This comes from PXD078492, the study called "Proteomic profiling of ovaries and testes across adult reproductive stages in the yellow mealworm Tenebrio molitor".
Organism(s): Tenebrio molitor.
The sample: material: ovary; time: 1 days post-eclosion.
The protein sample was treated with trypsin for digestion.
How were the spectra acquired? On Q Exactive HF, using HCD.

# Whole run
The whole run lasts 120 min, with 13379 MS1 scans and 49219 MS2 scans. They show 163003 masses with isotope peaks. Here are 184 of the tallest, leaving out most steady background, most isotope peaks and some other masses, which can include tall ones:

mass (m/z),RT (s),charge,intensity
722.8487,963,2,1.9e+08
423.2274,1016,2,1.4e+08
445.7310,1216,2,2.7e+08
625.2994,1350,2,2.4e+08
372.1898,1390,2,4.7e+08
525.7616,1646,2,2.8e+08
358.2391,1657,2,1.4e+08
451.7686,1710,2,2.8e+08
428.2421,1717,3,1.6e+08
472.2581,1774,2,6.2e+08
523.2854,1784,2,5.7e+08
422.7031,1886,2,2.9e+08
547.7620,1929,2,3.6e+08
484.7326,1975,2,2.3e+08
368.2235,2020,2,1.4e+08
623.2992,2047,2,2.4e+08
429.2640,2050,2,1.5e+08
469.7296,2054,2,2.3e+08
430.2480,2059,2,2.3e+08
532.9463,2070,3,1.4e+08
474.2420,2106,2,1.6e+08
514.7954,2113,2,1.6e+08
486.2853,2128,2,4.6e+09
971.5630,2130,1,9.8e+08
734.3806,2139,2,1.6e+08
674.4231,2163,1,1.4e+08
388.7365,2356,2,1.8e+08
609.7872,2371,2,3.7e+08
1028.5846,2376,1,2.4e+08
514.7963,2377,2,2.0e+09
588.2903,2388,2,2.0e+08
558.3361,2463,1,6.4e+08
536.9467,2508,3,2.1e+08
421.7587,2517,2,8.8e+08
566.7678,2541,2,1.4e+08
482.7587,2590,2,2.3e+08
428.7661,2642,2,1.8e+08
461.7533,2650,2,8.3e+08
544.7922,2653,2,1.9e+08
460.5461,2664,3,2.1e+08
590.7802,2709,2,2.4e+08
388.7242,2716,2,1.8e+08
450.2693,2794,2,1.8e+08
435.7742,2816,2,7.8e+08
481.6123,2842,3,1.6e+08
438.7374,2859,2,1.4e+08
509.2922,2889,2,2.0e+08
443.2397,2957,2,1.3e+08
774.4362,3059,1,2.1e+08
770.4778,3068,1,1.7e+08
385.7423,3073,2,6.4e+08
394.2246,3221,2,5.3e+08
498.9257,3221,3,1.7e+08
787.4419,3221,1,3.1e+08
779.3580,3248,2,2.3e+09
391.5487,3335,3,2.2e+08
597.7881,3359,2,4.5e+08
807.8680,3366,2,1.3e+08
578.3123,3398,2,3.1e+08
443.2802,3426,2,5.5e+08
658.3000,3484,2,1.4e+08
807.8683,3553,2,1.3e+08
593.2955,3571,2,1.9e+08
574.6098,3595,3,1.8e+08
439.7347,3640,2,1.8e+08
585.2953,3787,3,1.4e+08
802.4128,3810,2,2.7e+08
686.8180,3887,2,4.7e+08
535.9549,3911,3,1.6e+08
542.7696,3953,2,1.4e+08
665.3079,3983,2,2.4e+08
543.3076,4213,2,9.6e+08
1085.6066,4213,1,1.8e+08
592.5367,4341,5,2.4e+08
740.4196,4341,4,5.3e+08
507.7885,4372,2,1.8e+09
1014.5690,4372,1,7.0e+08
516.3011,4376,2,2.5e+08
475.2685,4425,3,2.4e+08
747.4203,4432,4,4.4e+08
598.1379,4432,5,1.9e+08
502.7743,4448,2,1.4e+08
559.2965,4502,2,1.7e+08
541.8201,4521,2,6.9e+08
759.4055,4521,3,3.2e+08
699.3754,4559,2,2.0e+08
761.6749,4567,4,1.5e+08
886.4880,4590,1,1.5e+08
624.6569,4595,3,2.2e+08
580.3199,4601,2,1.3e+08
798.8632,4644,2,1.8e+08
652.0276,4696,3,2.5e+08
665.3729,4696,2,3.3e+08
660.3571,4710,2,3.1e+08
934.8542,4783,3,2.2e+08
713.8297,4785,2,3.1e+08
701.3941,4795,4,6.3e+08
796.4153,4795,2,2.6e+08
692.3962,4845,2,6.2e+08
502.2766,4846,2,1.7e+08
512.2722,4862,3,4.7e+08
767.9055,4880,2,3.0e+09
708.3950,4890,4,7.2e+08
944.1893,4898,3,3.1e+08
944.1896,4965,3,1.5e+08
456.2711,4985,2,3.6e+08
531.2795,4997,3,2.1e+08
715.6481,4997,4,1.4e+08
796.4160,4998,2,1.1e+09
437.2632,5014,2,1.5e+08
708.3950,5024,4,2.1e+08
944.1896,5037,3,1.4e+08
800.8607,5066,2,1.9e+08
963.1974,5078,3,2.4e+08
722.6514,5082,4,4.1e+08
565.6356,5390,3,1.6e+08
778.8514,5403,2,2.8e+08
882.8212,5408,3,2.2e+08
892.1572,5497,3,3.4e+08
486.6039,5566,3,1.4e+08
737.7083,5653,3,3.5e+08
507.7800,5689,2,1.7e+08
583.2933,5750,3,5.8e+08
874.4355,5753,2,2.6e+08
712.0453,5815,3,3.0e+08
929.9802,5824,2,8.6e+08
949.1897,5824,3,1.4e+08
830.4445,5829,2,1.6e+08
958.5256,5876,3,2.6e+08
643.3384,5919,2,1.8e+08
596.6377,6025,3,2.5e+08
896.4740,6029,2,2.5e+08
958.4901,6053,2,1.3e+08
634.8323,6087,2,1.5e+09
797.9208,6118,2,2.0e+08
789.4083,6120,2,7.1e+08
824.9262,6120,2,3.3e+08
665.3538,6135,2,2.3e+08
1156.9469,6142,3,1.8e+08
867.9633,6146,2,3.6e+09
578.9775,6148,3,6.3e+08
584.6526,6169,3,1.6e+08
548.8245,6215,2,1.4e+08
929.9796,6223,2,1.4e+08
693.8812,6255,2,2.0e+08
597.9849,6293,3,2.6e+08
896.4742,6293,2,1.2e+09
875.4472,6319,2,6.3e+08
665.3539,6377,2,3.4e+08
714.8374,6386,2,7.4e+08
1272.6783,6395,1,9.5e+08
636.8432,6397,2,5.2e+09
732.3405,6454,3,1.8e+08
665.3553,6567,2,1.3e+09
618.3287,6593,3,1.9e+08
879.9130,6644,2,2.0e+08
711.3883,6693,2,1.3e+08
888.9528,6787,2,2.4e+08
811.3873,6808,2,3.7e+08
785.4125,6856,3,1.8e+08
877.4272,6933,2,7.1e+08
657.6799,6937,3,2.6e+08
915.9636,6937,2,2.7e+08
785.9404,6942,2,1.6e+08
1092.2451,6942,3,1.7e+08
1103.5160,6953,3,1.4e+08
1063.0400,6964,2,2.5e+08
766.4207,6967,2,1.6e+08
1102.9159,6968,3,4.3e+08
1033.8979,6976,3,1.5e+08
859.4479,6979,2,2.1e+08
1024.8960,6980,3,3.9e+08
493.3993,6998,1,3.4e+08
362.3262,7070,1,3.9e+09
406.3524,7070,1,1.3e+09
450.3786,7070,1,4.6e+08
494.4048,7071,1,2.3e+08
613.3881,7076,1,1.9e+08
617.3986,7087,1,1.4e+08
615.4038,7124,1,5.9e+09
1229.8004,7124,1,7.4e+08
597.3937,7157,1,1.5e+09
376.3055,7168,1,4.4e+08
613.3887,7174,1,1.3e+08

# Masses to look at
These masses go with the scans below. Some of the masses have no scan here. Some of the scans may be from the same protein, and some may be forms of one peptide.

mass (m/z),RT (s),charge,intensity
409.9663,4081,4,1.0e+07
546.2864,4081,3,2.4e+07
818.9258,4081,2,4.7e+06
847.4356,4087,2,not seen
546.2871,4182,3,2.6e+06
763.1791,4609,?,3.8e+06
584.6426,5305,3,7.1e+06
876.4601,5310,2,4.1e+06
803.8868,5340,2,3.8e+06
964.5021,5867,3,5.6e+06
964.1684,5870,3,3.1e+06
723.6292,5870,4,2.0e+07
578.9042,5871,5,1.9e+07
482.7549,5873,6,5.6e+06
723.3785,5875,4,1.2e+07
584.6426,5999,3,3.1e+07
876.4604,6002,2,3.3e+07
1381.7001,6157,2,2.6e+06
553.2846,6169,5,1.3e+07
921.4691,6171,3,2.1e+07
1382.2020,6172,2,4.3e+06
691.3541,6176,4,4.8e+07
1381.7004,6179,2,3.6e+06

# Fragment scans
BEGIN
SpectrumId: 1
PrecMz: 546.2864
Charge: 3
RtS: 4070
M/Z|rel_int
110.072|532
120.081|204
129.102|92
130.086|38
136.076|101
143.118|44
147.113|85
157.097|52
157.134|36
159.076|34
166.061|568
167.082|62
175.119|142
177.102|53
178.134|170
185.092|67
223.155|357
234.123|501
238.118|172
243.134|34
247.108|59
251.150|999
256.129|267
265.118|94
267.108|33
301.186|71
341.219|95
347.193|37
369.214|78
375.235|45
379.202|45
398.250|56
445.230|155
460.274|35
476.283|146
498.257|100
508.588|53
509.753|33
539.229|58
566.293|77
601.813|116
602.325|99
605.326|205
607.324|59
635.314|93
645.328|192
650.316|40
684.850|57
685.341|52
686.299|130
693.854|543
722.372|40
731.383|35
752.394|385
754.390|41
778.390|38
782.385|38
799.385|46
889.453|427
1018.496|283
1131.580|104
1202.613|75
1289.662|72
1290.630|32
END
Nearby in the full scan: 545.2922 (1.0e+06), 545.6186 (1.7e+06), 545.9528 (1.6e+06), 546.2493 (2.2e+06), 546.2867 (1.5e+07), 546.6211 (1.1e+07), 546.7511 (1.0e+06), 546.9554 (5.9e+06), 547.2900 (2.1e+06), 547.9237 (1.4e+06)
Marked peaks:
- 175.119: y1 +R
- 375.235: y3 +SL
- 476.283: y4 +T
- 605.326: y5 +E
- 752.394: y6 +F
- 889.453: y7 +H
- 445.230: y7(2+)
- 1018.496: y8 +E
- 509.753: y8(2+)
- 1131.580: y9 +L
- 566.293: y9(2+)
- 1202.613: y10 +A
- 601.813: y10(2+)
- 645.328: y11(2+) +S
- 693.854: y12(2+) +P
- 508.588: y13(3+) +H
- 251.150: b2 +LH
- 684.850: y12-H2O(2+)
- 685.341: y12-NH3(2+)
- 223.155: a2
- 157.097: int(PS-CO)
- 159.076: int(SA)
- 167.082: int(PS-H2O)
- 185.092: int(PS)
- 238.118: int(PSA-H2O)
- 243.134: int(LE)
- 256.129: int(PSA)
- 267.108: int(EH)
- 369.214: int(PSAL)
- 498.257: int(PSALE)
- 635.314: int(PSALEH)
- 110.072: imm H
- 120.081: imm F
Suggested sequence: LHPSALEHFETSLR, firm, 99%
Protein: Hexamerin 2 (Q95PI7)

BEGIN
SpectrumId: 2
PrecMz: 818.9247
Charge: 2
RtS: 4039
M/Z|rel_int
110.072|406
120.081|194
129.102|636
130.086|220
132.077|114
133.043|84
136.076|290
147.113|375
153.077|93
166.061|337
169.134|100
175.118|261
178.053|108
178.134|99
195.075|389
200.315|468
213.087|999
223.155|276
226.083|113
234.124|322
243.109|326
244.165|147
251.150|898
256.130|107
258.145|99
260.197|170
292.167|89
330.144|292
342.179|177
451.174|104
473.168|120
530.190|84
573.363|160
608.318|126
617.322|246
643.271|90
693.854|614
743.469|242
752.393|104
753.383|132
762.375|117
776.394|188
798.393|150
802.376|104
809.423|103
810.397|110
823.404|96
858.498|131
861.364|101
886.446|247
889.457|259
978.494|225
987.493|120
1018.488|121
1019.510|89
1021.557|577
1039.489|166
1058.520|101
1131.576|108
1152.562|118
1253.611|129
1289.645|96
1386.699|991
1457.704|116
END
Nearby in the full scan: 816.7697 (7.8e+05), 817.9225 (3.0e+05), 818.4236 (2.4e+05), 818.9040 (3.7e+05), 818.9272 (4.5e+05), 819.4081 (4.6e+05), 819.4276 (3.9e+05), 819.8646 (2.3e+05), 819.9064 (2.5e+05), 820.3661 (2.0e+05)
Same neutral mass as scan 1, in a different charge state. Recurring here: scan 1's b2, y1, y6, y7, y8, y9 and y12(2+).
Marked peaks:
- 175.118: y1 +R
- 752.393: y6
- 889.457: y7 +H
- 1018.488: y8 +E
- 1131.576: y9 +L
- 1289.645: y11 +SA
- 1386.699: y12 +P
- 693.854: y12(2+)
- 762.375: y13(2+) +H
- 251.150: b2 +LH
- 753.383: y13-H2O(2+)
- 223.155: a2
- 256.130: int(PSA)
- 110.072: imm H
- 120.081: imm F
Suggested sequence: LHPSALEHFETSLR, firm, 99%
Protein: Hexamerin 2 (Q95PI7)

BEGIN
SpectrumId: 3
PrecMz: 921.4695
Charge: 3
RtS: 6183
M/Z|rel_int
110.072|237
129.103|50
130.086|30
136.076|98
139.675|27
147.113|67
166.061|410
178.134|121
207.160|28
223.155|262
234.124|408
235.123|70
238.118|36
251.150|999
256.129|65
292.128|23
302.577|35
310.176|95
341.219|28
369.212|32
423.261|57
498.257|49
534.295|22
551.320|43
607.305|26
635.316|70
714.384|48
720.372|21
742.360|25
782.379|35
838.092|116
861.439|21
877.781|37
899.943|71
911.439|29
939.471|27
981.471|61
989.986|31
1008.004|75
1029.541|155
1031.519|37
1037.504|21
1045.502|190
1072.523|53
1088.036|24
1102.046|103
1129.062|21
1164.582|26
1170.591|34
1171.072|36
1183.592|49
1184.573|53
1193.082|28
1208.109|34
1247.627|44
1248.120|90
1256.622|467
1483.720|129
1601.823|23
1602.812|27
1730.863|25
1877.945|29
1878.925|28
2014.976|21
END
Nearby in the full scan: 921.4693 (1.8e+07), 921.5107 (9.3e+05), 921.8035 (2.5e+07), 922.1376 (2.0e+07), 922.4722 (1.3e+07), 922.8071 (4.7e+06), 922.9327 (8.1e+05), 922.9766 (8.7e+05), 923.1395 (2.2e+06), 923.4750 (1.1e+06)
Relative to scan 1, the neutral mass is about 1125.55 Da heavier. Recurring here: scan 1's b2. Moved by the same mass, divided by the ion's charge: scan 1's y4 to 1601.823 (y13 here), y5 to 1730.863 (y14 here), y6 to 1877.945 (y15 here), y7 to 2014.976 (y16 here), y7(2+) to 1008.004 (y16(2+) here).
Marked peaks:
- 147.113: y1 +K
- 310.176: y2 +Y
- 423.261: y3 +L
- 551.320: y4 +Q
- 714.384: y5 +Y
- 861.439: y6 +F
- 1029.541: y8 +PA
- 1601.823: y13
- 1730.863: y14 +E
- 1877.945: y15 +F
- 939.471: y15(2+)
- 2014.976: y16 +H
- 1008.004: y16(2+)
- 1072.523: y17(2+) +E
- 1129.062: y18(2+) +L
- 1164.582: y19(2+) +A
- 1208.109: y20(2+) +S
- 1256.622: y21(2+) +P
- 838.092: y21(3+)
- 251.150: b2 +LH
- 1170.591: b20(2+)
- 129.103: y1-H2O
- 130.086: y1-NH3
- 534.295: y4-NH3
- 1247.627: y21-H2O(2+)
- 1248.120: y21-NH3(2+)
- 223.155: a2
- 238.118: int(PSA-H2O)
- 256.129: int(PSA)
- 292.128: int(YQ)
- 369.212: int(PSAL)
- 498.257: int(PSALE)
- 635.316: int(PSALEH)
- 720.372: int(PAFYQL)
- 110.072: imm H
- 136.076: imm Y
- 1602.812: y13 iso1
Suggested sequence: LHPSALEHFETSLRDPAFYQLYK, firm, 99%
Protein: Hexamerin 2 (Q95PI7)

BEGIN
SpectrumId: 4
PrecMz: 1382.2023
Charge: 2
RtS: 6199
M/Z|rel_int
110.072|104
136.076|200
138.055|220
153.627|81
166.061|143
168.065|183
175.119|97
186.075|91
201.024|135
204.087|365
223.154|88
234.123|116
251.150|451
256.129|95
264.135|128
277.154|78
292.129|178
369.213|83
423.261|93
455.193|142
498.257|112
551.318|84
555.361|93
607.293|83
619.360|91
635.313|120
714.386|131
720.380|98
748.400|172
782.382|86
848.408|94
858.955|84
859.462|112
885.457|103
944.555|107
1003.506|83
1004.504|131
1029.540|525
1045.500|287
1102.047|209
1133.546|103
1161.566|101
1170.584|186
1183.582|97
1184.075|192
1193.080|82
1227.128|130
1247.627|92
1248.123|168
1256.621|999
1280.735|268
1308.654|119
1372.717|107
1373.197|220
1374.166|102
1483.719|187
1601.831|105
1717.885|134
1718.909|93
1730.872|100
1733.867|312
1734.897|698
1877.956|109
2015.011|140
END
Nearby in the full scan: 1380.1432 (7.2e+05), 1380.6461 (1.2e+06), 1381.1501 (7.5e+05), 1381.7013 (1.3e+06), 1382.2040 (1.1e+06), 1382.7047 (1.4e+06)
Marked peaks:
- 423.261: y3 +LYK
- 551.318: y4 +Q
- 714.386: y5 +Y
- 1029.540: y8 +PAF
- 1601.831: y13
- 1730.872: y14 +E
- 1877.956: y15 +F
- 2015.011: y16 +H
- 1256.621: y21(2+)
- 251.150: b2 +LH
- 619.360: b6
- 748.400: b7 +E
- 885.457: b8 +H
- 1161.566: b10 +FE
- 1733.867: b15
- 1170.584: b20(2+)
- 1227.128: b21(2+) +L
- 1308.654: b22(2+) +Y
- 1247.627: y21-H2O(2+)
- 1248.123: y21-NH3(2+)
- 223.154: a2
- 1372.717: prec-H2O(2+)
- 1373.197: prec-NH3(2+)
- 256.129: int(PSA)
- 264.135: int(YQ-CO)
- 277.154: int(LY)
- 292.129: int(YQ)
- 369.213: int(PSAL)
- 498.257: int(PSALE)
- 607.293: int(PAFYQ)
- 635.313: int(PSALEH)
- 110.072: imm H
- 136.076: imm Y
Suggested sequence: LHPSALEHFETSLRDPAFYQLYK as its M+1 isotope, firm, 99%
Protein: Hexamerin 2 (Q95PI7)

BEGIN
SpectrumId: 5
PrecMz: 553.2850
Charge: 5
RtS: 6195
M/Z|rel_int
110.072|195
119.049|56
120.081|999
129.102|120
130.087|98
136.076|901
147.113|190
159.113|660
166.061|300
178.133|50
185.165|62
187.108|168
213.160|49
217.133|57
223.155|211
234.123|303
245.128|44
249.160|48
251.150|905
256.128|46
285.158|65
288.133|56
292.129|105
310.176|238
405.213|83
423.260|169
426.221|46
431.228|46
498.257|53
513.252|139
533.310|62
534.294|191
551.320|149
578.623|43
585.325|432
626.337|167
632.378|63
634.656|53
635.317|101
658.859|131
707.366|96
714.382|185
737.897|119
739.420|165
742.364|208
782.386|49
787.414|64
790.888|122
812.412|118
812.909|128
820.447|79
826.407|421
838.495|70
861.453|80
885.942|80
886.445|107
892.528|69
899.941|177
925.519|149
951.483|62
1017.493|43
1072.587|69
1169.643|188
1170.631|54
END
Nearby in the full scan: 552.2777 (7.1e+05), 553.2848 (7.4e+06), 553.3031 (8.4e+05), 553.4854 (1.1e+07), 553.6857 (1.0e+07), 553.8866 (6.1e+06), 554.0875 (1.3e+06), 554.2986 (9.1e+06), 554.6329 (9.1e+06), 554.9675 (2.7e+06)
The same neutral mass as scan 3, at another charge and at about the same time. Recurring here: that scan's b2, y1, y2, y3, y4, y5 and y6.
Marked peaks:
- 147.113: y1 +K
- 310.176: y2 +Y
- 423.260: y3 +L
- 551.320: y4 +Q
- 714.382: y5 +Y
- 861.453: y6 +F
- 431.228: y6(2+)
- 251.150: b2 +LH
- 578.623: b15(3+)
- 951.483: b17(2+) +PA
- 634.656: b17(3+)
- 129.102: y1-H2O
- 130.087: y1-NH3
- 533.310: y4-H2O
- 534.294: y4-NH3
- 223.155: a2
- 256.128: int(PSA)
- 292.129: int(YQ)
- 405.213: int(YQL)
- 498.257: int(PSALE)
- 635.317: int(PSALEH)
- 110.072: imm H
- 120.081: imm F
- 136.076: imm Y
Suggested sequence: LHPSALEHFETSLRDPAFYQLYK, good, 90%
Protein: Hexamerin 2 (Q95PI7)

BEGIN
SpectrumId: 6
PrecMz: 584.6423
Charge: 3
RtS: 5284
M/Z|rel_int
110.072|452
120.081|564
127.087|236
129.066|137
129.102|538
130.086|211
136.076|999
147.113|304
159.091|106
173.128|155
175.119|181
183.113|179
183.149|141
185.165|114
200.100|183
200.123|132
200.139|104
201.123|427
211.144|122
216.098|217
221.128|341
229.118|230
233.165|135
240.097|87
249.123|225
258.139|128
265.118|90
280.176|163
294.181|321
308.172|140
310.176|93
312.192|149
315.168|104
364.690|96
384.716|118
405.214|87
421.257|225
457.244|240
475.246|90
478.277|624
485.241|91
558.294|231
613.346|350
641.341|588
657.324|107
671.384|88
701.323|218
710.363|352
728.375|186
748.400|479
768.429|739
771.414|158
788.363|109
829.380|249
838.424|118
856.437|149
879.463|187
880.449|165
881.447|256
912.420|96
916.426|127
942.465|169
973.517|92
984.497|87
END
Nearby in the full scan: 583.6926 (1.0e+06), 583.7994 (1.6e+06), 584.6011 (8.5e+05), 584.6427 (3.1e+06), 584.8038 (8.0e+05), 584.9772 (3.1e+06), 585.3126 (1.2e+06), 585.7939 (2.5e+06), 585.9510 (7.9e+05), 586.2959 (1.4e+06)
Marked peaks:
- 147.113: y1 +K
- 294.181: y2 +F
- 457.244: y3 +Y
- 558.294: y4 +T
- 768.429: y6 +PL
- 384.716: y6(2+)
- 308.172: b2 +[Carbamidomethyl]-HL
- 421.257: b3 +L
- 478.277: b4 +G
- 641.341: b5 +Y
- 728.375: b6 +S
- 364.690: b6(2+)
- 856.437: b7 +Q
- 984.497: b8 +Q
- 129.102: y1-H2O
- 130.086: y1-NH3
- 879.463: y7-NH3
- 657.324: y11-H2O(2+)
- 710.363: b6-H2O
- 838.424: b7-H2O
- 280.176: a2
- 613.346: a5
- 183.149: int(PL-CO)
- 211.144: int(PL)
- 216.098: int(SQ)
- 265.118: int(TY)
- 312.192: int(PLT)
- 110.072: imm H
- 120.081: imm F
- 136.076: imm Y
Suggested sequence: [Carbamidomethyl]-HLLGYSQQPLTYFK, tentative, 45%; alternatively H[Carbamidomethyl]LLGYSQQPLTYFK, speculative, 25%
Protein: Hexamerin 2 (Q95PI7), if the peptide is right

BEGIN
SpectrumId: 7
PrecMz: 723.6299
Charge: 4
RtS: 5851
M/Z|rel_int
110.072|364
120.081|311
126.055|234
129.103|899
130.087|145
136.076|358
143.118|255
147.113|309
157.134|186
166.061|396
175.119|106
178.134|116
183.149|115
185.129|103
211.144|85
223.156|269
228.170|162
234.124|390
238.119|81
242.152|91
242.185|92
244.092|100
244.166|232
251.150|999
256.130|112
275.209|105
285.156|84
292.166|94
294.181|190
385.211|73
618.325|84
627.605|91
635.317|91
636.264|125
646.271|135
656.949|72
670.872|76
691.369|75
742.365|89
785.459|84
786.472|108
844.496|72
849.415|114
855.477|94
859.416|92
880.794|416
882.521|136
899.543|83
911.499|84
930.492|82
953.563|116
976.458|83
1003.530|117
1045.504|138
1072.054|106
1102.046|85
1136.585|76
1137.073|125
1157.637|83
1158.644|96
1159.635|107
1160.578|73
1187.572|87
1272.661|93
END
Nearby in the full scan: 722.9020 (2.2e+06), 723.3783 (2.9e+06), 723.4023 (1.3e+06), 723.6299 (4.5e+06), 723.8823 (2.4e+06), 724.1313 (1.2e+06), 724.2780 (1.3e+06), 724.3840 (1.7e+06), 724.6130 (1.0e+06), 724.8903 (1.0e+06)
Marked peaks:
- 147.113: y1 +K
- 275.209: y2 +K
- 1157.637: y9
- 1272.661: y10 +D
- 1003.530: y16(2+)
- 1072.054: y17(2+) +H
- 1136.585: y18(2+) +E
- 880.794: y22(3+)
- 251.150: b2 +LH
- 129.103: y1-H2O
- 130.087: y1-NH3
- 223.156: a2
- 238.119: int(PSA-H2O)
- 256.130: int(PSA)
- 635.317: int(PSALEH)
- 110.072: imm H
- 120.081: imm F
- 136.076: imm Y
- 1158.644: y9 iso1
Suggested sequence: LHPSALEHFETSLRDPAFYQLYKK as its M+1 isotope, good, 90%
Protein: Hexamerin 2 (Q95PI7)

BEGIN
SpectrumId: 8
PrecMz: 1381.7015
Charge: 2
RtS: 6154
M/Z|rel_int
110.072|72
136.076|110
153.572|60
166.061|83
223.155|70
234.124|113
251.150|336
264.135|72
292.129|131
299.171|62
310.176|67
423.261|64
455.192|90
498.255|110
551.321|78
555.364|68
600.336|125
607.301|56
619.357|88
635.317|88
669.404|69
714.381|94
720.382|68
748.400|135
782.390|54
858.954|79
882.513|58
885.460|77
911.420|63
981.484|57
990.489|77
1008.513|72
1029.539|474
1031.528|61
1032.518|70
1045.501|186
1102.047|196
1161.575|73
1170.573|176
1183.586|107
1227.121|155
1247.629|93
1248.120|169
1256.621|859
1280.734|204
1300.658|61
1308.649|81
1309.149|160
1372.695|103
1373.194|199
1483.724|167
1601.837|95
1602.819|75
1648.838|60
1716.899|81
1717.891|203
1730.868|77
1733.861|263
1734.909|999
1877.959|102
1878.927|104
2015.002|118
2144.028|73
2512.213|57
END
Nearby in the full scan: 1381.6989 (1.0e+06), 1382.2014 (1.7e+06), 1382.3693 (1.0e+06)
Same neutral mass as scan 5, in a different charge state. Recurring here: that scan's b2, y2, y3, y4 and y5.
Marked peaks:
- 310.176: y2 +YK
- 423.261: y3 +L
- 551.321: y4 +Q
- 714.381: y5 +Y
- 1029.539: y8 +PAF
- 1300.658: y10 +RD
- 1601.837: y13 +TSL
- 1730.868: y14 +E
- 1877.959: y15 +F
- 2015.002: y16 +H
- 2144.028: y17 +E
- 2512.213: y21
- 1256.621: y21(2+)
- 251.150: b2 +LH
- 619.357: b6
- 748.400: b7 +E
- 885.460: b8 +H
- 1032.518: b9 +F
- 1161.575: b10 +E
- 1733.861: b15
- 1170.573: b20(2+)
- 1227.121: b21(2+) +L
- 1308.649: b22(2+) +Y
- 1247.629: y21-H2O(2+)
- 1248.120: y21-NH3(2+)
- 223.155: a2
- 1372.695: prec-H2O(2+)
- 1373.194: prec-NH3(2+)
- 264.135: int(YQ-CO)
- 292.129: int(YQ)
- 498.255: int(PSALE)
- 635.317: int(PSALEH)
- 110.072: imm H
- 136.076: imm Y
- 1309.149: b22(2+) iso1
Suggested sequence: LHPSALEHFETSLRDPAFYQLYK, firm, 99%
Protein: Hexamerin 2 (Q95PI7)

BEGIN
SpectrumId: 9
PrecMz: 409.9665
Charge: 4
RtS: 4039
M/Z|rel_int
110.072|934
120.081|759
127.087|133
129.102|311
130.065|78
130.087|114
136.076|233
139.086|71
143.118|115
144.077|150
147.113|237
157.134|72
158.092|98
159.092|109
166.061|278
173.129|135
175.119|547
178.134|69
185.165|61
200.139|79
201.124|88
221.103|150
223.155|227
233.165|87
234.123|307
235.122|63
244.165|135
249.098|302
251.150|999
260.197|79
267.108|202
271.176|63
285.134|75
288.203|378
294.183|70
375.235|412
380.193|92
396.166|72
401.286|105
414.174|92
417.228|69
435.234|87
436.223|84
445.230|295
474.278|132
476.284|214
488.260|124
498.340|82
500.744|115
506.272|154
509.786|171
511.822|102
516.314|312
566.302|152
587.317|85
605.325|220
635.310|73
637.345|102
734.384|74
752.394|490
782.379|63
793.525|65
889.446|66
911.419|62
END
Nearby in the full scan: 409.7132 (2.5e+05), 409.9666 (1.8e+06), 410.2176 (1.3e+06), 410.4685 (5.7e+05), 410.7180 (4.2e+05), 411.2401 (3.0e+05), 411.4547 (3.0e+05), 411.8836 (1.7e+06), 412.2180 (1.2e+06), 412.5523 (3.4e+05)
Same neutral mass as scan 1, in a different charge state. The peaks in common include scan 1's b2, y1, y3, y4, y5, y6, y7 and y7(2+).
Marked peaks:
- 175.119: y1 +R
- 288.203: y2 +L
- 375.235: y3 +S
- 476.284: y4 +T
- 605.325: y5 +E
- 752.394: y6 +F
- 889.446: y7 +H
- 445.230: y7(2+)
- 251.150: b2 +LH
- 435.234: b4 +PS
- 506.272: b5 +A
- 158.092: y1-NH3
- 271.176: y2-NH3
- 587.317: y5-H2O
- 734.384: y6-H2O
- 436.223: y7-H2O(2+)
- 500.744: y8-H2O(2+)
- 417.228: b4-H2O
- 488.260: b5-H2O
- 223.155: a2
- 173.129: int(SL-CO)
- 201.124: int(SL)
- 249.098: int(EH-H2O)
- 267.108: int(EH)
- 285.134: int(HF)
- 380.193: int(LEH)
- 396.166: int(EHF-H2O)
- 414.174: int(EHF)
- 635.310: int(PSALEH)
- 110.072: imm H
- 120.081: imm F
Suggested sequence: LHPSALEHFETSLR, firm, 99%
Protein: Hexamerin 2 (Q95PI7)

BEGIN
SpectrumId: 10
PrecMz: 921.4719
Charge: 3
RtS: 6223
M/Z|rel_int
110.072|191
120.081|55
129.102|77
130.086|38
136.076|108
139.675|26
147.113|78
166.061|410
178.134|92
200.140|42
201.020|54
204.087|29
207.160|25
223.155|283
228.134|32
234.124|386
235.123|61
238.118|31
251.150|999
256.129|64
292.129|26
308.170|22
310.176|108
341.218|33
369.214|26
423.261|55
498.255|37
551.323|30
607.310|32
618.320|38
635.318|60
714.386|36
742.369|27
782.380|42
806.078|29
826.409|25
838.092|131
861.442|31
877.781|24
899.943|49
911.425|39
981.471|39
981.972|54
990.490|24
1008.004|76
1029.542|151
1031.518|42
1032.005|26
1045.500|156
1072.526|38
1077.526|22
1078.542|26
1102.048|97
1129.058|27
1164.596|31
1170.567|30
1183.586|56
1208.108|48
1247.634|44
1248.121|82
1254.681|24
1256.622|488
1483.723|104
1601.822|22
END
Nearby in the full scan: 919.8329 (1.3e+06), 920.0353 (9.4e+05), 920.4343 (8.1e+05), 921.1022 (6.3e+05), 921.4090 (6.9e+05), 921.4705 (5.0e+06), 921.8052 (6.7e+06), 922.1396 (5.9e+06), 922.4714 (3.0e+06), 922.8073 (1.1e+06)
The same neutral mass as scan 5, in a different charge state and at about the same time. The peaks in common include scan 5's b2, y1, y2, y3, y4, y5 and y6.
Marked peaks:
- 147.113: y1 +K
- 310.176: y2 +Y
- 423.261: y3 +L
- 551.323: y4 +Q
- 714.386: y5 +Y
- 861.442: y6 +F
- 1029.542: y8 +PA
- 1601.822: y13
- 1008.004: y16(2+) +HFE
- 1072.526: y17(2+) +E
- 1129.058: y18(2+) +L
- 1164.596: y19(2+) +A
- 1208.108: y20(2+) +S
- 1256.622: y21(2+) +P
- 838.092: y21(3+)
- 251.150: b2 +LH
- 1170.567: b20(2+)
- 129.102: y1-H2O
- 130.086: y1-NH3
- 742.369: y12-NH3(2+)
- 1247.634: y21-H2O(2+)
- 1248.121: y21-NH3(2+)
- 223.155: a2
- 238.118: int(PSA-H2O)
- 256.129: int(PSA)
- 292.129: int(YQ)
- 369.214: int(PSAL)
- 498.255: int(PSALE)
- 635.318: int(PSALEH)
- 110.072: imm H
- 120.081: imm F
- 136.076: imm Y
Suggested sequence: LHPSALEHFETSLRDPAFYQLYK, firm, 99%
Protein: Hexamerin 2 (Q95PI7)

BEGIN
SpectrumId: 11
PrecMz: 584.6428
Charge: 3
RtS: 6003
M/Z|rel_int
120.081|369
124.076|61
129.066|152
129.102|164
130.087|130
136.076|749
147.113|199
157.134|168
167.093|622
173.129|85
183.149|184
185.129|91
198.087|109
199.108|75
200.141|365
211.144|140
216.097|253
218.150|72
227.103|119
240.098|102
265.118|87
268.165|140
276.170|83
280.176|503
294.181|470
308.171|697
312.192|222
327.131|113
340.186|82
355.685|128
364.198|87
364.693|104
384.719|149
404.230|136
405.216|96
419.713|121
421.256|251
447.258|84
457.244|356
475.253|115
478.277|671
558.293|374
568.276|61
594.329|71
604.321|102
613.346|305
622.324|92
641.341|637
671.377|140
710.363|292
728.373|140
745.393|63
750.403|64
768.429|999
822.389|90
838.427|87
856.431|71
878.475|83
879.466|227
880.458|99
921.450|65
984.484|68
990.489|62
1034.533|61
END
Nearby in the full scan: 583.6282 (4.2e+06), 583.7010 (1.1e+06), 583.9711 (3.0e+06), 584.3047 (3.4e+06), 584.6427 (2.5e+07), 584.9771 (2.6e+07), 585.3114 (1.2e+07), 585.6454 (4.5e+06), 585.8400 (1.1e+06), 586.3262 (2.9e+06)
Marked peaks:
- 147.113: y1 +K
- 294.181: y2 +F
- 457.244: y3 +Y
- 558.293: y4 +T
- 671.377: y5 +L
- 768.429: y6 +P
- 384.719: y6(2+)
- 308.171: b2 +H[Carbamidomethyl]L
- 421.256: b3 +L
- 478.277: b4 +G
- 641.341: b5 +Y
- 728.373: b6 +S
- 364.693: b6(2+)
- 856.431: b7 +Q
- 984.484: b8 +Q
- 129.102: y1-H2O
- 130.087: y1-NH3
- 276.170: y2-H2O
- 878.475: y7-H2O
- 879.466: y7-NH3
- 710.363: b6-H2O
- 355.685: b6-H2O(2+)
- 838.427: b7-H2O
- 419.713: b7-H2O(2+)
- 167.093: a1
- 280.176: a2
- 613.346: a5
- 183.149: int(PL-CO)
- 198.087: int(SQ-H2O)
- 211.144: int(PL)
- 216.097: int(SQ)
- 265.118: int(TY)
- 312.192: int(PLT)
- 447.258: int(LLGY)
- 475.253: int(PLTY)
- 622.324: int(PLTYF)
- 120.081: imm F
- 136.076: imm Y
Suggested sequence: H[Carbamidomethyl]LLGYSQQPLTYFK, tentative, 45%; alternatively [Carbamidomethyl]-HLLGYSQQPLTYFK, speculative, 25%
Protein: Hexamerin 2 (Q95PI7), if the peptide is right

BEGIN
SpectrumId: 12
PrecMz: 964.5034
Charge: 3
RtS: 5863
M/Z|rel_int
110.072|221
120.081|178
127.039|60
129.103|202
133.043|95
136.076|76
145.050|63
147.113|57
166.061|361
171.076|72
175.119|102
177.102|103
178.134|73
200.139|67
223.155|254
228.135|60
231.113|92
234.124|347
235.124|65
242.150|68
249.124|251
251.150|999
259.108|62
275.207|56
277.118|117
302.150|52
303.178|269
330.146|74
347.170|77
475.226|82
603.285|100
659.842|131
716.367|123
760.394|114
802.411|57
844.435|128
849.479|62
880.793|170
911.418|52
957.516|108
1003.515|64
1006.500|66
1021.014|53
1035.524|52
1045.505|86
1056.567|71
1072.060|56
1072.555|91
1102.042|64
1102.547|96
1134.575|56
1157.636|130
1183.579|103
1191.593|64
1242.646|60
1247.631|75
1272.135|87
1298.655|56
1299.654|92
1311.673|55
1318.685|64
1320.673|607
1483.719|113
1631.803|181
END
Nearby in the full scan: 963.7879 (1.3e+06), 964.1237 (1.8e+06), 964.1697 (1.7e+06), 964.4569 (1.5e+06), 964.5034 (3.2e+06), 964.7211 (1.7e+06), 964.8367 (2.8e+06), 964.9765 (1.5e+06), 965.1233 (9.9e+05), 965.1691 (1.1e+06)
Marked peaks:
- 147.113: y1 +K
- 275.207: y2 +K
- 1157.636: y9
- 1003.515: y16(2+)
- 1072.060: y17(2+) +H
- 1272.135: y21(2+)
- 1320.673: y22(2+) +P
- 251.150: b2 +LH
- 129.103: y1-H2O
- 1311.673: y22-H2O(2+)
- 1299.654: b22-H2O(2+)
- 223.155: a2
- 110.072: imm H
- 120.081: imm F
- 136.076: imm Y
- 1072.555: y17(2+) iso1
Suggested sequence: LHPSALEHFETSLRDPAFYQLYKK as its M+1 isotope, good, 90%
Protein: Hexamerin 2 (Q95PI7)

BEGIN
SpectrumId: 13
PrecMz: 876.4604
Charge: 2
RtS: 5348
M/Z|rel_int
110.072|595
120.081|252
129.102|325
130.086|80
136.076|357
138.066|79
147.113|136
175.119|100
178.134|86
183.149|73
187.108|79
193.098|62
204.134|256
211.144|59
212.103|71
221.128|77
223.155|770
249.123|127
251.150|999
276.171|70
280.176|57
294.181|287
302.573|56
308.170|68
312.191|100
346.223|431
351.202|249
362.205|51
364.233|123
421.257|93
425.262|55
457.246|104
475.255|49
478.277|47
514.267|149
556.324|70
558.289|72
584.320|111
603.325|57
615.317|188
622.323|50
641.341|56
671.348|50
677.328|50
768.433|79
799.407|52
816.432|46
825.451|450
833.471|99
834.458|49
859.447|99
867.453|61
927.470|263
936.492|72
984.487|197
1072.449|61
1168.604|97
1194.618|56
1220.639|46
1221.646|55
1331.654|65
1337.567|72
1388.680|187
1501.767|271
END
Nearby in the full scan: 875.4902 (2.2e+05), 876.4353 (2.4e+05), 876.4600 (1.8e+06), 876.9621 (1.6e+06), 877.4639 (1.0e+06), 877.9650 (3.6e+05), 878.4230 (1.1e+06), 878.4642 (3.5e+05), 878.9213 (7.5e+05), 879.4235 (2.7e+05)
Marked peaks: nothing assigned
Suggested sequence: no peptide assigned

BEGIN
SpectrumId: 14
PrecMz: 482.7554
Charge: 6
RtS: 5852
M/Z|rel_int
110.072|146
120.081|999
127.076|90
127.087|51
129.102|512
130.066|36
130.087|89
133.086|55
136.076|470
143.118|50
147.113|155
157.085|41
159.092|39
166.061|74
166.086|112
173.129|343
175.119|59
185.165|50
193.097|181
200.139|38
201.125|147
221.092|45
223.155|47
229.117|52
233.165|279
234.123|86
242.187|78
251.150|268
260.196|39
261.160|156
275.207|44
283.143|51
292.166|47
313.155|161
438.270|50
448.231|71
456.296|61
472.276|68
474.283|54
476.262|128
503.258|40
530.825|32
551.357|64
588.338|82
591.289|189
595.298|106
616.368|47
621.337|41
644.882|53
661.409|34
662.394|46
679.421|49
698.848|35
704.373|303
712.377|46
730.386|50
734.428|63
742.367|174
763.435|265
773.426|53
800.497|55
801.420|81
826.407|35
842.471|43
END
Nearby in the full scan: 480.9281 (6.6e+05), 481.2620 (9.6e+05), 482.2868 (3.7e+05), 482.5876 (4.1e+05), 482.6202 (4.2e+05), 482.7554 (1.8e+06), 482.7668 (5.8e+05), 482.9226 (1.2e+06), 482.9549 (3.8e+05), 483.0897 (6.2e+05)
Marked peaks:
- 147.113: y1 +K
- 275.207: y2 +K
- 438.270: y3 +Y
- 551.357: y4 +L
- 679.421: y5 +Q
- 842.471: y6 +Y
- 251.150: b2 +LH
- 129.102: y1-H2O
- 130.087: y1-NH3
- 662.394: y5-NH3
- 730.386: b7-H2O
- 801.420: b14-NH3(2+)
- 223.155: a2
- 110.072: imm H
- 120.081: imm F
- 136.076: imm Y
Suggested sequence: LHPSALEHFETSLRDPAFYQLYKK as its M+1 isotope, good, 90%
Protein: Hexamerin 2 (Q95PI7)

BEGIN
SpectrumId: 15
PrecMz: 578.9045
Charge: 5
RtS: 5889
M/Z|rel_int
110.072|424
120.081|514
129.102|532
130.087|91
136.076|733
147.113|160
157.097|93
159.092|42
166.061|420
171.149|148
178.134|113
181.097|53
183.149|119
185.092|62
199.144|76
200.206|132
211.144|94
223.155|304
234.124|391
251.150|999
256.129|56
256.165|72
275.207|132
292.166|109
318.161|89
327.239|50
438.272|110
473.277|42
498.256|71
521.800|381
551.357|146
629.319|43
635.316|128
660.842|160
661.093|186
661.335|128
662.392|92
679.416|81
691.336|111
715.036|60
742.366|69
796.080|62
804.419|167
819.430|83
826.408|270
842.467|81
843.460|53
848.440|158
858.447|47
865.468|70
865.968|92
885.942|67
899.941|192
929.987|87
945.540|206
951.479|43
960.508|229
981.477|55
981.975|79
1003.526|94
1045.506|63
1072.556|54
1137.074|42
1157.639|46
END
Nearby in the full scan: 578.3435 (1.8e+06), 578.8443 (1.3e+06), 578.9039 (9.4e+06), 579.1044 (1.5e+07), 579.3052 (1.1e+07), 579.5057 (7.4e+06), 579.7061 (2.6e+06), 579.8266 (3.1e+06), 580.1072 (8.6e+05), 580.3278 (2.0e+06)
Compared with scan 10, the neutral mass is about 128.09 Da heavier. The peaks in common include that scan's b2 and y1. Moved by the same mass: that scan's y2 to 438.272 (y3 here), y3 to 551.357 (y4 here), y4 to 679.416 (y5 here), y5 to 842.467 (y6 here), y8 to 1157.639 (y9 here).
Marked peaks:
- 147.113: y1 +K
- 275.207: y2 +K
- 438.272: y3 +Y
- 551.357: y4 +L
- 679.416: y5 +Q
- 842.467: y6 +Y
- 1157.639: y9 +PAF
- 865.468: y14(2+)
- 929.987: y15(2+) +E
- 1003.526: y16(2+) +F
- 715.036: y17(3+) +H
- 819.430: y20(3+) +ALE
- 848.440: y21(3+) +S
- 251.150: b2 +LH
- 951.479: b17(2+)
- 129.102: y1-H2O
- 130.087: y1-NH3
- 662.392: y5-NH3
- 223.155: a2
- 157.097: int(PS-CO)
- 185.092: int(PS)
- 256.129: int(PSA)
- 292.166: int(YK)
- 498.256: int(PSALE)
- 635.316: int(PSALEH)
- 110.072: imm H
- 120.081: imm F
- 136.076: imm Y
- 865.968: y14(2+) iso1
Suggested sequence: LHPSALEHFETSLRDPAFYQLYKK, firm, 98%
Protein: Hexamerin 2 (Q95PI7)

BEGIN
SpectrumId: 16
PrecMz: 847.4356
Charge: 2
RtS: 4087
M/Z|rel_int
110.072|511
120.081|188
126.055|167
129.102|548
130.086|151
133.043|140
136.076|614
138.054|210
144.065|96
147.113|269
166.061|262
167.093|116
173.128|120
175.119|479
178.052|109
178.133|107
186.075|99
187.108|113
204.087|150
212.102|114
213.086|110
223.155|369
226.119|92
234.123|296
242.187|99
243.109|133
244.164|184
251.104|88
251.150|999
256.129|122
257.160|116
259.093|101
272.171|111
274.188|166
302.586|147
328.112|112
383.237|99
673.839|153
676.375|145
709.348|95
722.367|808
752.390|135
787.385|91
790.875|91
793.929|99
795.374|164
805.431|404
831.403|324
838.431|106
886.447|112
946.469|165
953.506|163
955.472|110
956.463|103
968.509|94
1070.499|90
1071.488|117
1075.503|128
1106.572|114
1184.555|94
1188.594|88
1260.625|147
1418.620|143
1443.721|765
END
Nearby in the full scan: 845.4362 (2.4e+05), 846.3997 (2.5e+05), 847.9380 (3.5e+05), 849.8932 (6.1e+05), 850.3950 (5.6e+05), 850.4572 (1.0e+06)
Compared with scan 1, this peptide measures about 57.02 Da heavier. The peaks in common include that scan's b2, y1 and y6. Moved by the same mass, divided by the ion's charge: scan 1's y7 to 946.469, y8 to 1075.503, y9 to 1188.594, y11(2+) to 673.839, y12(2+) to 722.367.
Marked peaks:
- 175.119: y1 +R
- 752.390: y6
- 946.469: y7 +H[Carbamidomethyl]
- 1075.503: y8 +E
- 1188.594: y9 +L
- 673.839: y11(2+) +SA
- 1443.721: y12 +P
- 722.367: y12(2+)
- 251.150: b2 +LH
- 223.155: a2
- 838.431: prec-H2O(2+)
- 256.129: int(PSA)
- 110.072: imm H
- 120.081: imm F
Suggested sequence: LHPSALEH[Carbamidomethyl]FETSLR, fair, 70%
Protein: Hexamerin 2 (Q95PI7), if the peptide is right

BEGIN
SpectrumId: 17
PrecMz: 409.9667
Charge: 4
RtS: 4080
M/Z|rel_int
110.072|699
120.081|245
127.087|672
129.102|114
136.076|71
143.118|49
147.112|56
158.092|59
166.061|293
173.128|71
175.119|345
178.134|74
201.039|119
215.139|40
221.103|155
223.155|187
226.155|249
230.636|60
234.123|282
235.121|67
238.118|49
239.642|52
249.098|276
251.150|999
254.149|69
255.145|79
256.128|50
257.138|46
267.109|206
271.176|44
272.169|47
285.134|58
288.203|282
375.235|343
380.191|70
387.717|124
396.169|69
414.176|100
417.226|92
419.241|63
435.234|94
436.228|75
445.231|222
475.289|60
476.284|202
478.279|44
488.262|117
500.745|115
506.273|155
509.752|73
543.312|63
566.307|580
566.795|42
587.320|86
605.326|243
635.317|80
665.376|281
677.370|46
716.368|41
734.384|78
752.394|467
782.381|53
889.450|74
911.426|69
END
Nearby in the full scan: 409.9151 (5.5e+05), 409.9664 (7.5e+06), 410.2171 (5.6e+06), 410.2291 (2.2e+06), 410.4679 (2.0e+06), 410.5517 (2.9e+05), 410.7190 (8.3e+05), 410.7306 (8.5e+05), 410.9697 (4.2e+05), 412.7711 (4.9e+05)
The same neutral mass as scan 1, in a different charge state and at about the same time. Shared peaks include scan 1's y1, y3, y4, y5, y6, y7, y7(2+) and y8(2+).
Marked peaks:
- 175.119: y1 +R
- 288.203: y2 +L
- 375.235: y3 +S
- 476.284: y4 +T
- 605.326: y5 +E
- 752.394: y6 +F
- 889.450: y7 +H
- 445.231: y7(2+)
- 509.752: y8(2+) +E
- 251.150: b2 +LH
- 435.234: b4 +PS
- 506.273: b5 +A
- 158.092: y1-NH3
- 271.176: y2-NH3
- 587.320: y5-H2O
- 734.384: y6-H2O
- 436.228: y7-H2O(2+)
- 500.745: y8-H2O(2+)
- 417.226: b4-H2O
- 488.262: b5-H2O
- 223.155: a2
- 478.279: a5
- 238.118: int(PSA-H2O)
- 249.098: int(EH-H2O)
- 256.128: int(PSA)
- 257.138: int(HF-CO)
- 267.109: int(EH)
- 285.134: int(HF)
- 380.191: int(LEH)
- 396.169: int(EHF-H2O)
- 414.176: int(EHF)
- 635.317: int(PSALEH)
- 110.072: imm H
- 120.081: imm F
Suggested sequence: LHPSALEHFETSLR, firm, 99%
Protein: Hexamerin 2 (Q95PI7)

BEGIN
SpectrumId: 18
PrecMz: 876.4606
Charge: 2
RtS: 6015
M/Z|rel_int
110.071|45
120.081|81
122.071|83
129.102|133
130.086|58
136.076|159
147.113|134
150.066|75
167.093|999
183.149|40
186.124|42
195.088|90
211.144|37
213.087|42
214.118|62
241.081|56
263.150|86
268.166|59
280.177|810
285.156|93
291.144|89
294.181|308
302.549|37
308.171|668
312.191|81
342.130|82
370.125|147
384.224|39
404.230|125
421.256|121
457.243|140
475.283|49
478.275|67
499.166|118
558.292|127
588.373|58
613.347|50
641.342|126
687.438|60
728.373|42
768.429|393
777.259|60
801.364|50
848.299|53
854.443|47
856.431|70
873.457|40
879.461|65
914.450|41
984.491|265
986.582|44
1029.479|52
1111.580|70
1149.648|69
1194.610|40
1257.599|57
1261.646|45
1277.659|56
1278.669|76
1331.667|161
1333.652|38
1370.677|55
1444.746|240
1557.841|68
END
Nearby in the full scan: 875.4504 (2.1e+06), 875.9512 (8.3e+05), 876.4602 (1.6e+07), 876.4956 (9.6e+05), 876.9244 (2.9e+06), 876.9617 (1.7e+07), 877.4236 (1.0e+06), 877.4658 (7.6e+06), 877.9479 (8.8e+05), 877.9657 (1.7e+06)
Marked peaks:
- 147.113: y1 +K
- 294.181: y2 +F
- 457.243: y3 +Y
- 558.292: y4 +T
- 768.429: y6 +PL
- 1111.580: y9 +SQQ
- 1331.667: y11 +GY
- 1444.746: y12 +L
- 1557.841: y13 +L
- 195.088: b1 +[Carbamidomethyl]-H
- 308.171: b2 +L
- 421.256: b3 +L
- 478.275: b4 +G
- 641.342: b5 +Y
- 728.373: b6 +S
- 856.431: b7 +Q
- 984.491: b8 +Q
- 129.102: y1-H2O
- 130.086: y1-NH3
- 879.461: y7-NH3
- 1277.659: b11-H2O
- 167.093: a1
- 280.177: a2
- 613.347: a5
- 183.149: int(PL-CO)
- 211.144: int(PL)
- 312.191: int(PLT)
- 110.071: imm H
- 120.081: imm F
- 136.076: imm Y
- 1278.669: b11-H2O iso1
Suggested sequence: [Carbamidomethyl]-HLLGYSQQPLTYFK, tentative, 45%; alternatively H[Carbamidomethyl]LLGYSQQPLTYFK, tentative, 40%
Protein: Hexamerin 2 (Q95PI7)

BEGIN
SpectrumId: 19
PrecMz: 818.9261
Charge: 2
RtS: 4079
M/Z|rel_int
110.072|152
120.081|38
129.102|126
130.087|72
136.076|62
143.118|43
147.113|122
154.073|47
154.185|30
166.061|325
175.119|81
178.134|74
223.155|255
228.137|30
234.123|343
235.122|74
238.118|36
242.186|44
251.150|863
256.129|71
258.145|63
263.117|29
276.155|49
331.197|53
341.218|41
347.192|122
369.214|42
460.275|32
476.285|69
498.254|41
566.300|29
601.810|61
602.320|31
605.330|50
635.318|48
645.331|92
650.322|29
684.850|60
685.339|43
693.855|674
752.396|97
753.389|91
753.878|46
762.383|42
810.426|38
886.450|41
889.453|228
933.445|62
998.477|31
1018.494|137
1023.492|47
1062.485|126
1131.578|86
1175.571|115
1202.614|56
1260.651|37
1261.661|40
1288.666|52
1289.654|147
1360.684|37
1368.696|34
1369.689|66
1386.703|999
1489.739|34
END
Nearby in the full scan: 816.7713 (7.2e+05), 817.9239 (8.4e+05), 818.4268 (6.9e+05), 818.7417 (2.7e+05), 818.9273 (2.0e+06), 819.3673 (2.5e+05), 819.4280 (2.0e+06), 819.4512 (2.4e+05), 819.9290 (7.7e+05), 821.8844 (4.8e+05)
The same neutral mass as scan 17, in a different charge state and at about the same time. The peaks in common include that scan's b2, y1, y4, y5, y6 and y7.
Marked peaks:
- 175.119: y1 +R
- 476.285: y4 +TSL
- 605.330: y5 +E
- 752.396: y6 +F
- 889.453: y7 +H
- 1018.494: y8 +E
- 1131.578: y9 +L
- 566.300: y9(2+)
- 1202.614: y10 +A
- 601.810: y10(2+)
- 1289.654: y11 +S
- 645.331: y11(2+)
- 1386.703: y12 +P
- 693.855: y12(2+)
- 762.383: y13(2+) +H
- 251.150: b2 +LH
- 1368.696: y12-H2O
- 1369.689: y12-NH3
- 684.850: y12-H2O(2+)
- 685.339: y12-NH3(2+)
- 753.878: y13-NH3(2+)
- 223.155: a2
- 238.118: int(PSA-H2O)
- 256.129: int(PSA)
- 369.214: int(PSAL)
- 498.254: int(PSALE)
- 635.318: int(PSALEH)
- 110.072: imm H
- 120.081: imm F
Suggested sequence: LHPSALEHFETSLR, firm, 99%
Protein: Hexamerin 2 (Q95PI7)

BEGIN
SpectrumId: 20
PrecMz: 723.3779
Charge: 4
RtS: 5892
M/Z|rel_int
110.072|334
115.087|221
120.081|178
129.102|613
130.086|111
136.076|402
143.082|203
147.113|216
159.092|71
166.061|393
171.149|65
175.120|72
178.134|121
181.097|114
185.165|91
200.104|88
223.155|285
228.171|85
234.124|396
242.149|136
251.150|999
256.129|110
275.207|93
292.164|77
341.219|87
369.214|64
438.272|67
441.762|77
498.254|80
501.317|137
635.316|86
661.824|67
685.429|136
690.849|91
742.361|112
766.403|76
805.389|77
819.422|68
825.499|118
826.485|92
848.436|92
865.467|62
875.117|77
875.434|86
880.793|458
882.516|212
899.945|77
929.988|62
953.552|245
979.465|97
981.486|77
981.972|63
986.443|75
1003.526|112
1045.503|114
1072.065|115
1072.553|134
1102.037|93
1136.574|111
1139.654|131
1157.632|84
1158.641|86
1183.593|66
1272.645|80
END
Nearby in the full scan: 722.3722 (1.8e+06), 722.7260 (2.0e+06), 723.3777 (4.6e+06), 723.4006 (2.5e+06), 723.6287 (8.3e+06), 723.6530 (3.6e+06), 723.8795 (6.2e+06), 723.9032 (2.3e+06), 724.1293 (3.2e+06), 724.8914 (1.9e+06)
Same neutral mass as scan 15, at another charge and at about the same time. Shared peaks include scan 15's y2, y3, y9, y14(2+), y15(2+), y16(2+), y20(3+) and y21(3+).
Marked peaks:
- 147.113: y1 +K
- 275.207: y2 +K
- 438.272: y3 +Y
- 1157.632: y9
- 865.467: y14(2+)
- 929.988: y15(2+) +E
- 1003.526: y16(2+) +F
- 1136.574: y18(2+) +EH
- 819.422: y20(3+) +AL
- 848.436: y21(3+) +S
- 880.793: y22(3+) +P
- 251.150: b2 +LH
- 129.102: y1-H2O
- 130.086: y1-NH3
- 223.155: a2
- 242.149: int(QL)
- 256.129: int(PSA)
- 292.164: int(YK)
- 369.214: int(PSAL)
- 498.254: int(PSALE)
- 635.316: int(PSALEH)
- 110.072: imm H
- 120.081: imm F
- 136.076: imm Y
- 1158.641: y9 iso1
Suggested sequence: LHPSALEHFETSLRDPAFYQLYKK, firm, 99%
Protein: Hexamerin 2 (Q95PI7)

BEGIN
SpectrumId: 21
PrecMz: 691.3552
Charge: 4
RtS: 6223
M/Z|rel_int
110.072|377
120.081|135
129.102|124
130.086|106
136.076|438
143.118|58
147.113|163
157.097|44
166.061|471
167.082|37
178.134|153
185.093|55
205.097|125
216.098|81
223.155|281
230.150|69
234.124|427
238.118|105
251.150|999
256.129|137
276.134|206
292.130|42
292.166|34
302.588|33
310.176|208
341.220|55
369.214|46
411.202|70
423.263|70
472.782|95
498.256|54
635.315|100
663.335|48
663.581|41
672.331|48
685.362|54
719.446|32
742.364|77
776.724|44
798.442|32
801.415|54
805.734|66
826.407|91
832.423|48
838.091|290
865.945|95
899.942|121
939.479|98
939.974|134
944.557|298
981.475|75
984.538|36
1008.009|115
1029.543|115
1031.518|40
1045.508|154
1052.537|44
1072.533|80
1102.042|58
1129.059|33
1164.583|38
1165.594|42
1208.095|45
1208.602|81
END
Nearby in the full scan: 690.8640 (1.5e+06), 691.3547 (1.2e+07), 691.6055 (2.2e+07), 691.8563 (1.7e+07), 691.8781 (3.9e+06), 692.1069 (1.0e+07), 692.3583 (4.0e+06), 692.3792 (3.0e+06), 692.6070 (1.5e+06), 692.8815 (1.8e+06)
The same neutral mass as scan 10, at another charge and at about the same time. The peaks in common include scan 10's y3, y8, y16(2+), y17(2+), y18(2+), y19(2+), y20(2+) and y21(3+).
Marked peaks:
- 147.113: y1 +K
- 310.176: y2 +Y
- 423.263: y3 +L
- 1029.543: y8
- 801.415: y13(2+)
- 865.945: y14(2+) +E
- 939.479: y15(2+) +F
- 1008.009: y16(2+) +H
- 672.331: y16(3+)
- 1072.533: y17(2+) +E
- 1129.059: y18(2+) +L
- 1164.583: y19(2+) +A
- 776.724: y19(3+)
- 1208.095: y20(2+) +S
- 805.734: y20(3+)
- 838.091: y21(3+) +P
- 251.150: b2 +LH
- 129.102: y1-H2O
- 130.086: y1-NH3
- 292.166: y2-H2O
- 223.155: a2
- 157.097: int(PS-CO)
- 167.082: int(PS-H2O)
- 185.093: int(PS)
- 238.118: int(PSA-H2O)
- 256.129: int(PSA)
- 292.130: int(YQ)
- 369.214: int(PSAL)
- 498.256: int(PSALE)
- 635.315: int(PSALEH)
- 110.072: imm H
- 120.081: imm F
- 136.076: imm Y
- 939.974: y15(2+) iso1
- 1208.602: y20(2+) iso1
Suggested sequence: LHPSALEHFETSLRDPAFYQLYK, firm, 99%
Protein: Hexamerin 2 (Q95PI7)

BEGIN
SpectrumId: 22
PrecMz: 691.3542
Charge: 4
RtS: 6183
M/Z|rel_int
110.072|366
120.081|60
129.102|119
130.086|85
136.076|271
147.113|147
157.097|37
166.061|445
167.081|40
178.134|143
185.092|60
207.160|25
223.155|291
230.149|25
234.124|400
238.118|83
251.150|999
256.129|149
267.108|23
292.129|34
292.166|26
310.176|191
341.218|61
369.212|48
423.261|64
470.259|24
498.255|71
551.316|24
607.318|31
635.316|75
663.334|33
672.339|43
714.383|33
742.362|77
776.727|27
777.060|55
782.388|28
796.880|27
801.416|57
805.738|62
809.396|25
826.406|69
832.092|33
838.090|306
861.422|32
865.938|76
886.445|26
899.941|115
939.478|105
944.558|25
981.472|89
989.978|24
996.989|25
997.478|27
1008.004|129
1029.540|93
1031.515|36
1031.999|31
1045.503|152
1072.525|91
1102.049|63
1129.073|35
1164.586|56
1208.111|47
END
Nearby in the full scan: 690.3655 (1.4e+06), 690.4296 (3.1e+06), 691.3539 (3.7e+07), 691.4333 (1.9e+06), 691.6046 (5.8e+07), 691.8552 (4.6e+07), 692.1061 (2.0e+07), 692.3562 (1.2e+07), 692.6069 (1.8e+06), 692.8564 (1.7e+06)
Same neutral mass as scan 8, in a different charge state and at about the same time. Shared peaks include scan 8's b2, y2, y3, y4, y5 and y8.
Marked peaks:
- 147.113: y1 +K
- 310.176: y2 +Y
- 423.261: y3 +L
- 551.316: y4 +Q
- 714.383: y5 +Y
- 1029.540: y8 +PAF
- 801.416: y13(2+)
- 865.938: y14(2+) +E
- 939.478: y15(2+) +F
- 1008.004: y16(2+) +H
- 672.339: y16(3+)
- 1072.525: y17(2+) +E
- 1129.073: y18(2+) +L
- 1164.586: y19(2+) +A
- 776.727: y19(3+)
- 1208.111: y20(2+) +S
- 805.738: y20(3+)
- 838.090: y21(3+) +P
- 251.150: b2 +LH
- 129.102: y1-H2O
- 130.086: y1-NH3
- 292.166: y2-H2O
- 223.155: a2
- 157.097: int(PS-CO)
- 167.081: int(PS-H2O)
- 185.092: int(PS)
- 238.118: int(PSA-H2O)
- 256.129: int(PSA)
- 267.108: int(EH)
- 292.129: int(YQ)
- 369.212: int(PSAL)
- 498.255: int(PSALE)
- 635.316: int(PSALEH)
- 110.072: imm H
- 120.081: imm F
- 136.076: imm Y
- 777.060: y19(3+) iso1
Suggested sequence: LHPSALEHFETSLRDPAFYQLYK, firm, 99%
Protein: Hexamerin 2 (Q95PI7)

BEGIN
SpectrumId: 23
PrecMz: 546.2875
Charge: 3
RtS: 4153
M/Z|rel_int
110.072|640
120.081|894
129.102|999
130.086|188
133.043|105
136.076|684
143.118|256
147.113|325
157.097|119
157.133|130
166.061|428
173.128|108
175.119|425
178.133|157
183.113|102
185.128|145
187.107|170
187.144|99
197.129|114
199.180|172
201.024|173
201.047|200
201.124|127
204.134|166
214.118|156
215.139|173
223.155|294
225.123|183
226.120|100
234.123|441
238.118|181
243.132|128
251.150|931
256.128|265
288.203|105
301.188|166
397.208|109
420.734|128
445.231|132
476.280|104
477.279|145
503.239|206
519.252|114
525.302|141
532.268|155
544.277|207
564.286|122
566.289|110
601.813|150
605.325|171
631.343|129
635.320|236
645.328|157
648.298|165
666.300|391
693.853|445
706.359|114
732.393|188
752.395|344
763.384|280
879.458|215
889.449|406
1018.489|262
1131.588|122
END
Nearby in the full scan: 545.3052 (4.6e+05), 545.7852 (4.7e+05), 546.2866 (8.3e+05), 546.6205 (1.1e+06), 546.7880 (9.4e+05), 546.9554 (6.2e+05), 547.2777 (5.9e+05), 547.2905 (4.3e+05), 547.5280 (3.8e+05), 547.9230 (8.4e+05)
Same neutral mass as scan 17, at another charge. Shared peaks include scan 17's b2, y1, y2, y4, y5, y6, y7 and y7(2+).
Marked peaks:
- 175.119: y1 +R
- 288.203: y2 +L
- 476.280: y4 +TS
- 605.325: y5 +E
- 752.395: y6 +F
- 889.449: y7 +H
- 445.231: y7(2+)
- 1018.489: y8 +E
- 1131.588: y9 +L
- 566.289: y9(2+)
- 601.813: y10(2+) +A
- 645.328: y11(2+) +S
- 693.853: y12(2+) +P
- 251.150: b2 +LH
- 223.155: a2
- 238.118: int(PSA-H2O)
- 256.128: int(PSA)
- 110.072: imm H
- 120.081: imm F
Suggested sequence: LHPSALEHFETSLR, firm, 99%
Protein: Hexamerin 2 (Q95PI7)

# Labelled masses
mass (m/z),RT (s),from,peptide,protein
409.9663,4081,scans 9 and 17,LHPSALEHFETSLR,Hexamerin 2 (Q95PI7)
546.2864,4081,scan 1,LHPSALEHFETSLR,Hexamerin 2 (Q95PI7)
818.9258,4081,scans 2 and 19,LHPSALEHFETSLR,Hexamerin 2 (Q95PI7)
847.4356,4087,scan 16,LHPSALEH[Carbamidomethyl]FETSLR (uncertain),"Hexamerin 2 (Q95PI7), if the peptide is right"
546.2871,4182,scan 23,LHPSALEHFETSLR,Hexamerin 2 (Q95PI7)
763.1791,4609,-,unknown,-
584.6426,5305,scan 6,[Carbamidomethyl]-HLLGYSQQPLTYFK (only a guess),"Hexamerin 2 (Q95PI7), if the peptide is right"
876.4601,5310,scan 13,unknown,-
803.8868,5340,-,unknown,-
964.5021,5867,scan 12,LHPSALEHFETSLRDPAFYQLYKK as its M+1 isotope,Hexamerin 2 (Q95PI7)
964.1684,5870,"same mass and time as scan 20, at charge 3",LHPSALEHFETSLRDPAFYQLYKK,Hexamerin 2 (Q95PI7)
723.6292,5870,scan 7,LHPSALEHFETSLRDPAFYQLYKK as its M+1 isotope,Hexamerin 2 (Q95PI7)
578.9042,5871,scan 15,LHPSALEHFETSLRDPAFYQLYKK,Hexamerin 2 (Q95PI7)
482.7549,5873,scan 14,LHPSALEHFETSLRDPAFYQLYKK as its M+1 isotope,Hexamerin 2 (Q95PI7)
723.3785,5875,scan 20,LHPSALEHFETSLRDPAFYQLYKK,Hexamerin 2 (Q95PI7)
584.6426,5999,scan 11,H[Carbamidomethyl]LLGYSQQPLTYFK (only a guess),"Hexamerin 2 (Q95PI7), if the peptide is right"
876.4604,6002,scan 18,[Carbamidomethyl]-HLLGYSQQPLTYFK (site uncertain),Hexamerin 2 (Q95PI7)
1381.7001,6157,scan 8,LHPSALEHFETSLRDPAFYQLYK,Hexamerin 2 (Q95PI7)
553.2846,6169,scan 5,LHPSALEHFETSLRDPAFYQLYK,Hexamerin 2 (Q95PI7)
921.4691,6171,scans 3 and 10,LHPSALEHFETSLRDPAFYQLYK,Hexamerin 2 (Q95PI7)
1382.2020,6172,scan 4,LHPSALEHFETSLRDPAFYQLYK as its M+1 isotope,Hexamerin 2 (Q95PI7)
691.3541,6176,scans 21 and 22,LHPSALEHFETSLRDPAFYQLYK,Hexamerin 2 (Q95PI7)
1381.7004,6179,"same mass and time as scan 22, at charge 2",LHPSALEHFETSLRDPAFYQLYK,Hexamerin 2 (Q95PI7)

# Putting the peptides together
- Scans 1, 2, 3, 4, 5, 7, 8, 9, 10, 12, 14, 15, 17, 18, 19, 20, 21, 22 and 23: 4 peptides of Hexamerin 2 (Q95PI7). These scans cover residues 388-425 of its 702 residues. Scans 6, 11 and 16 may belong here too.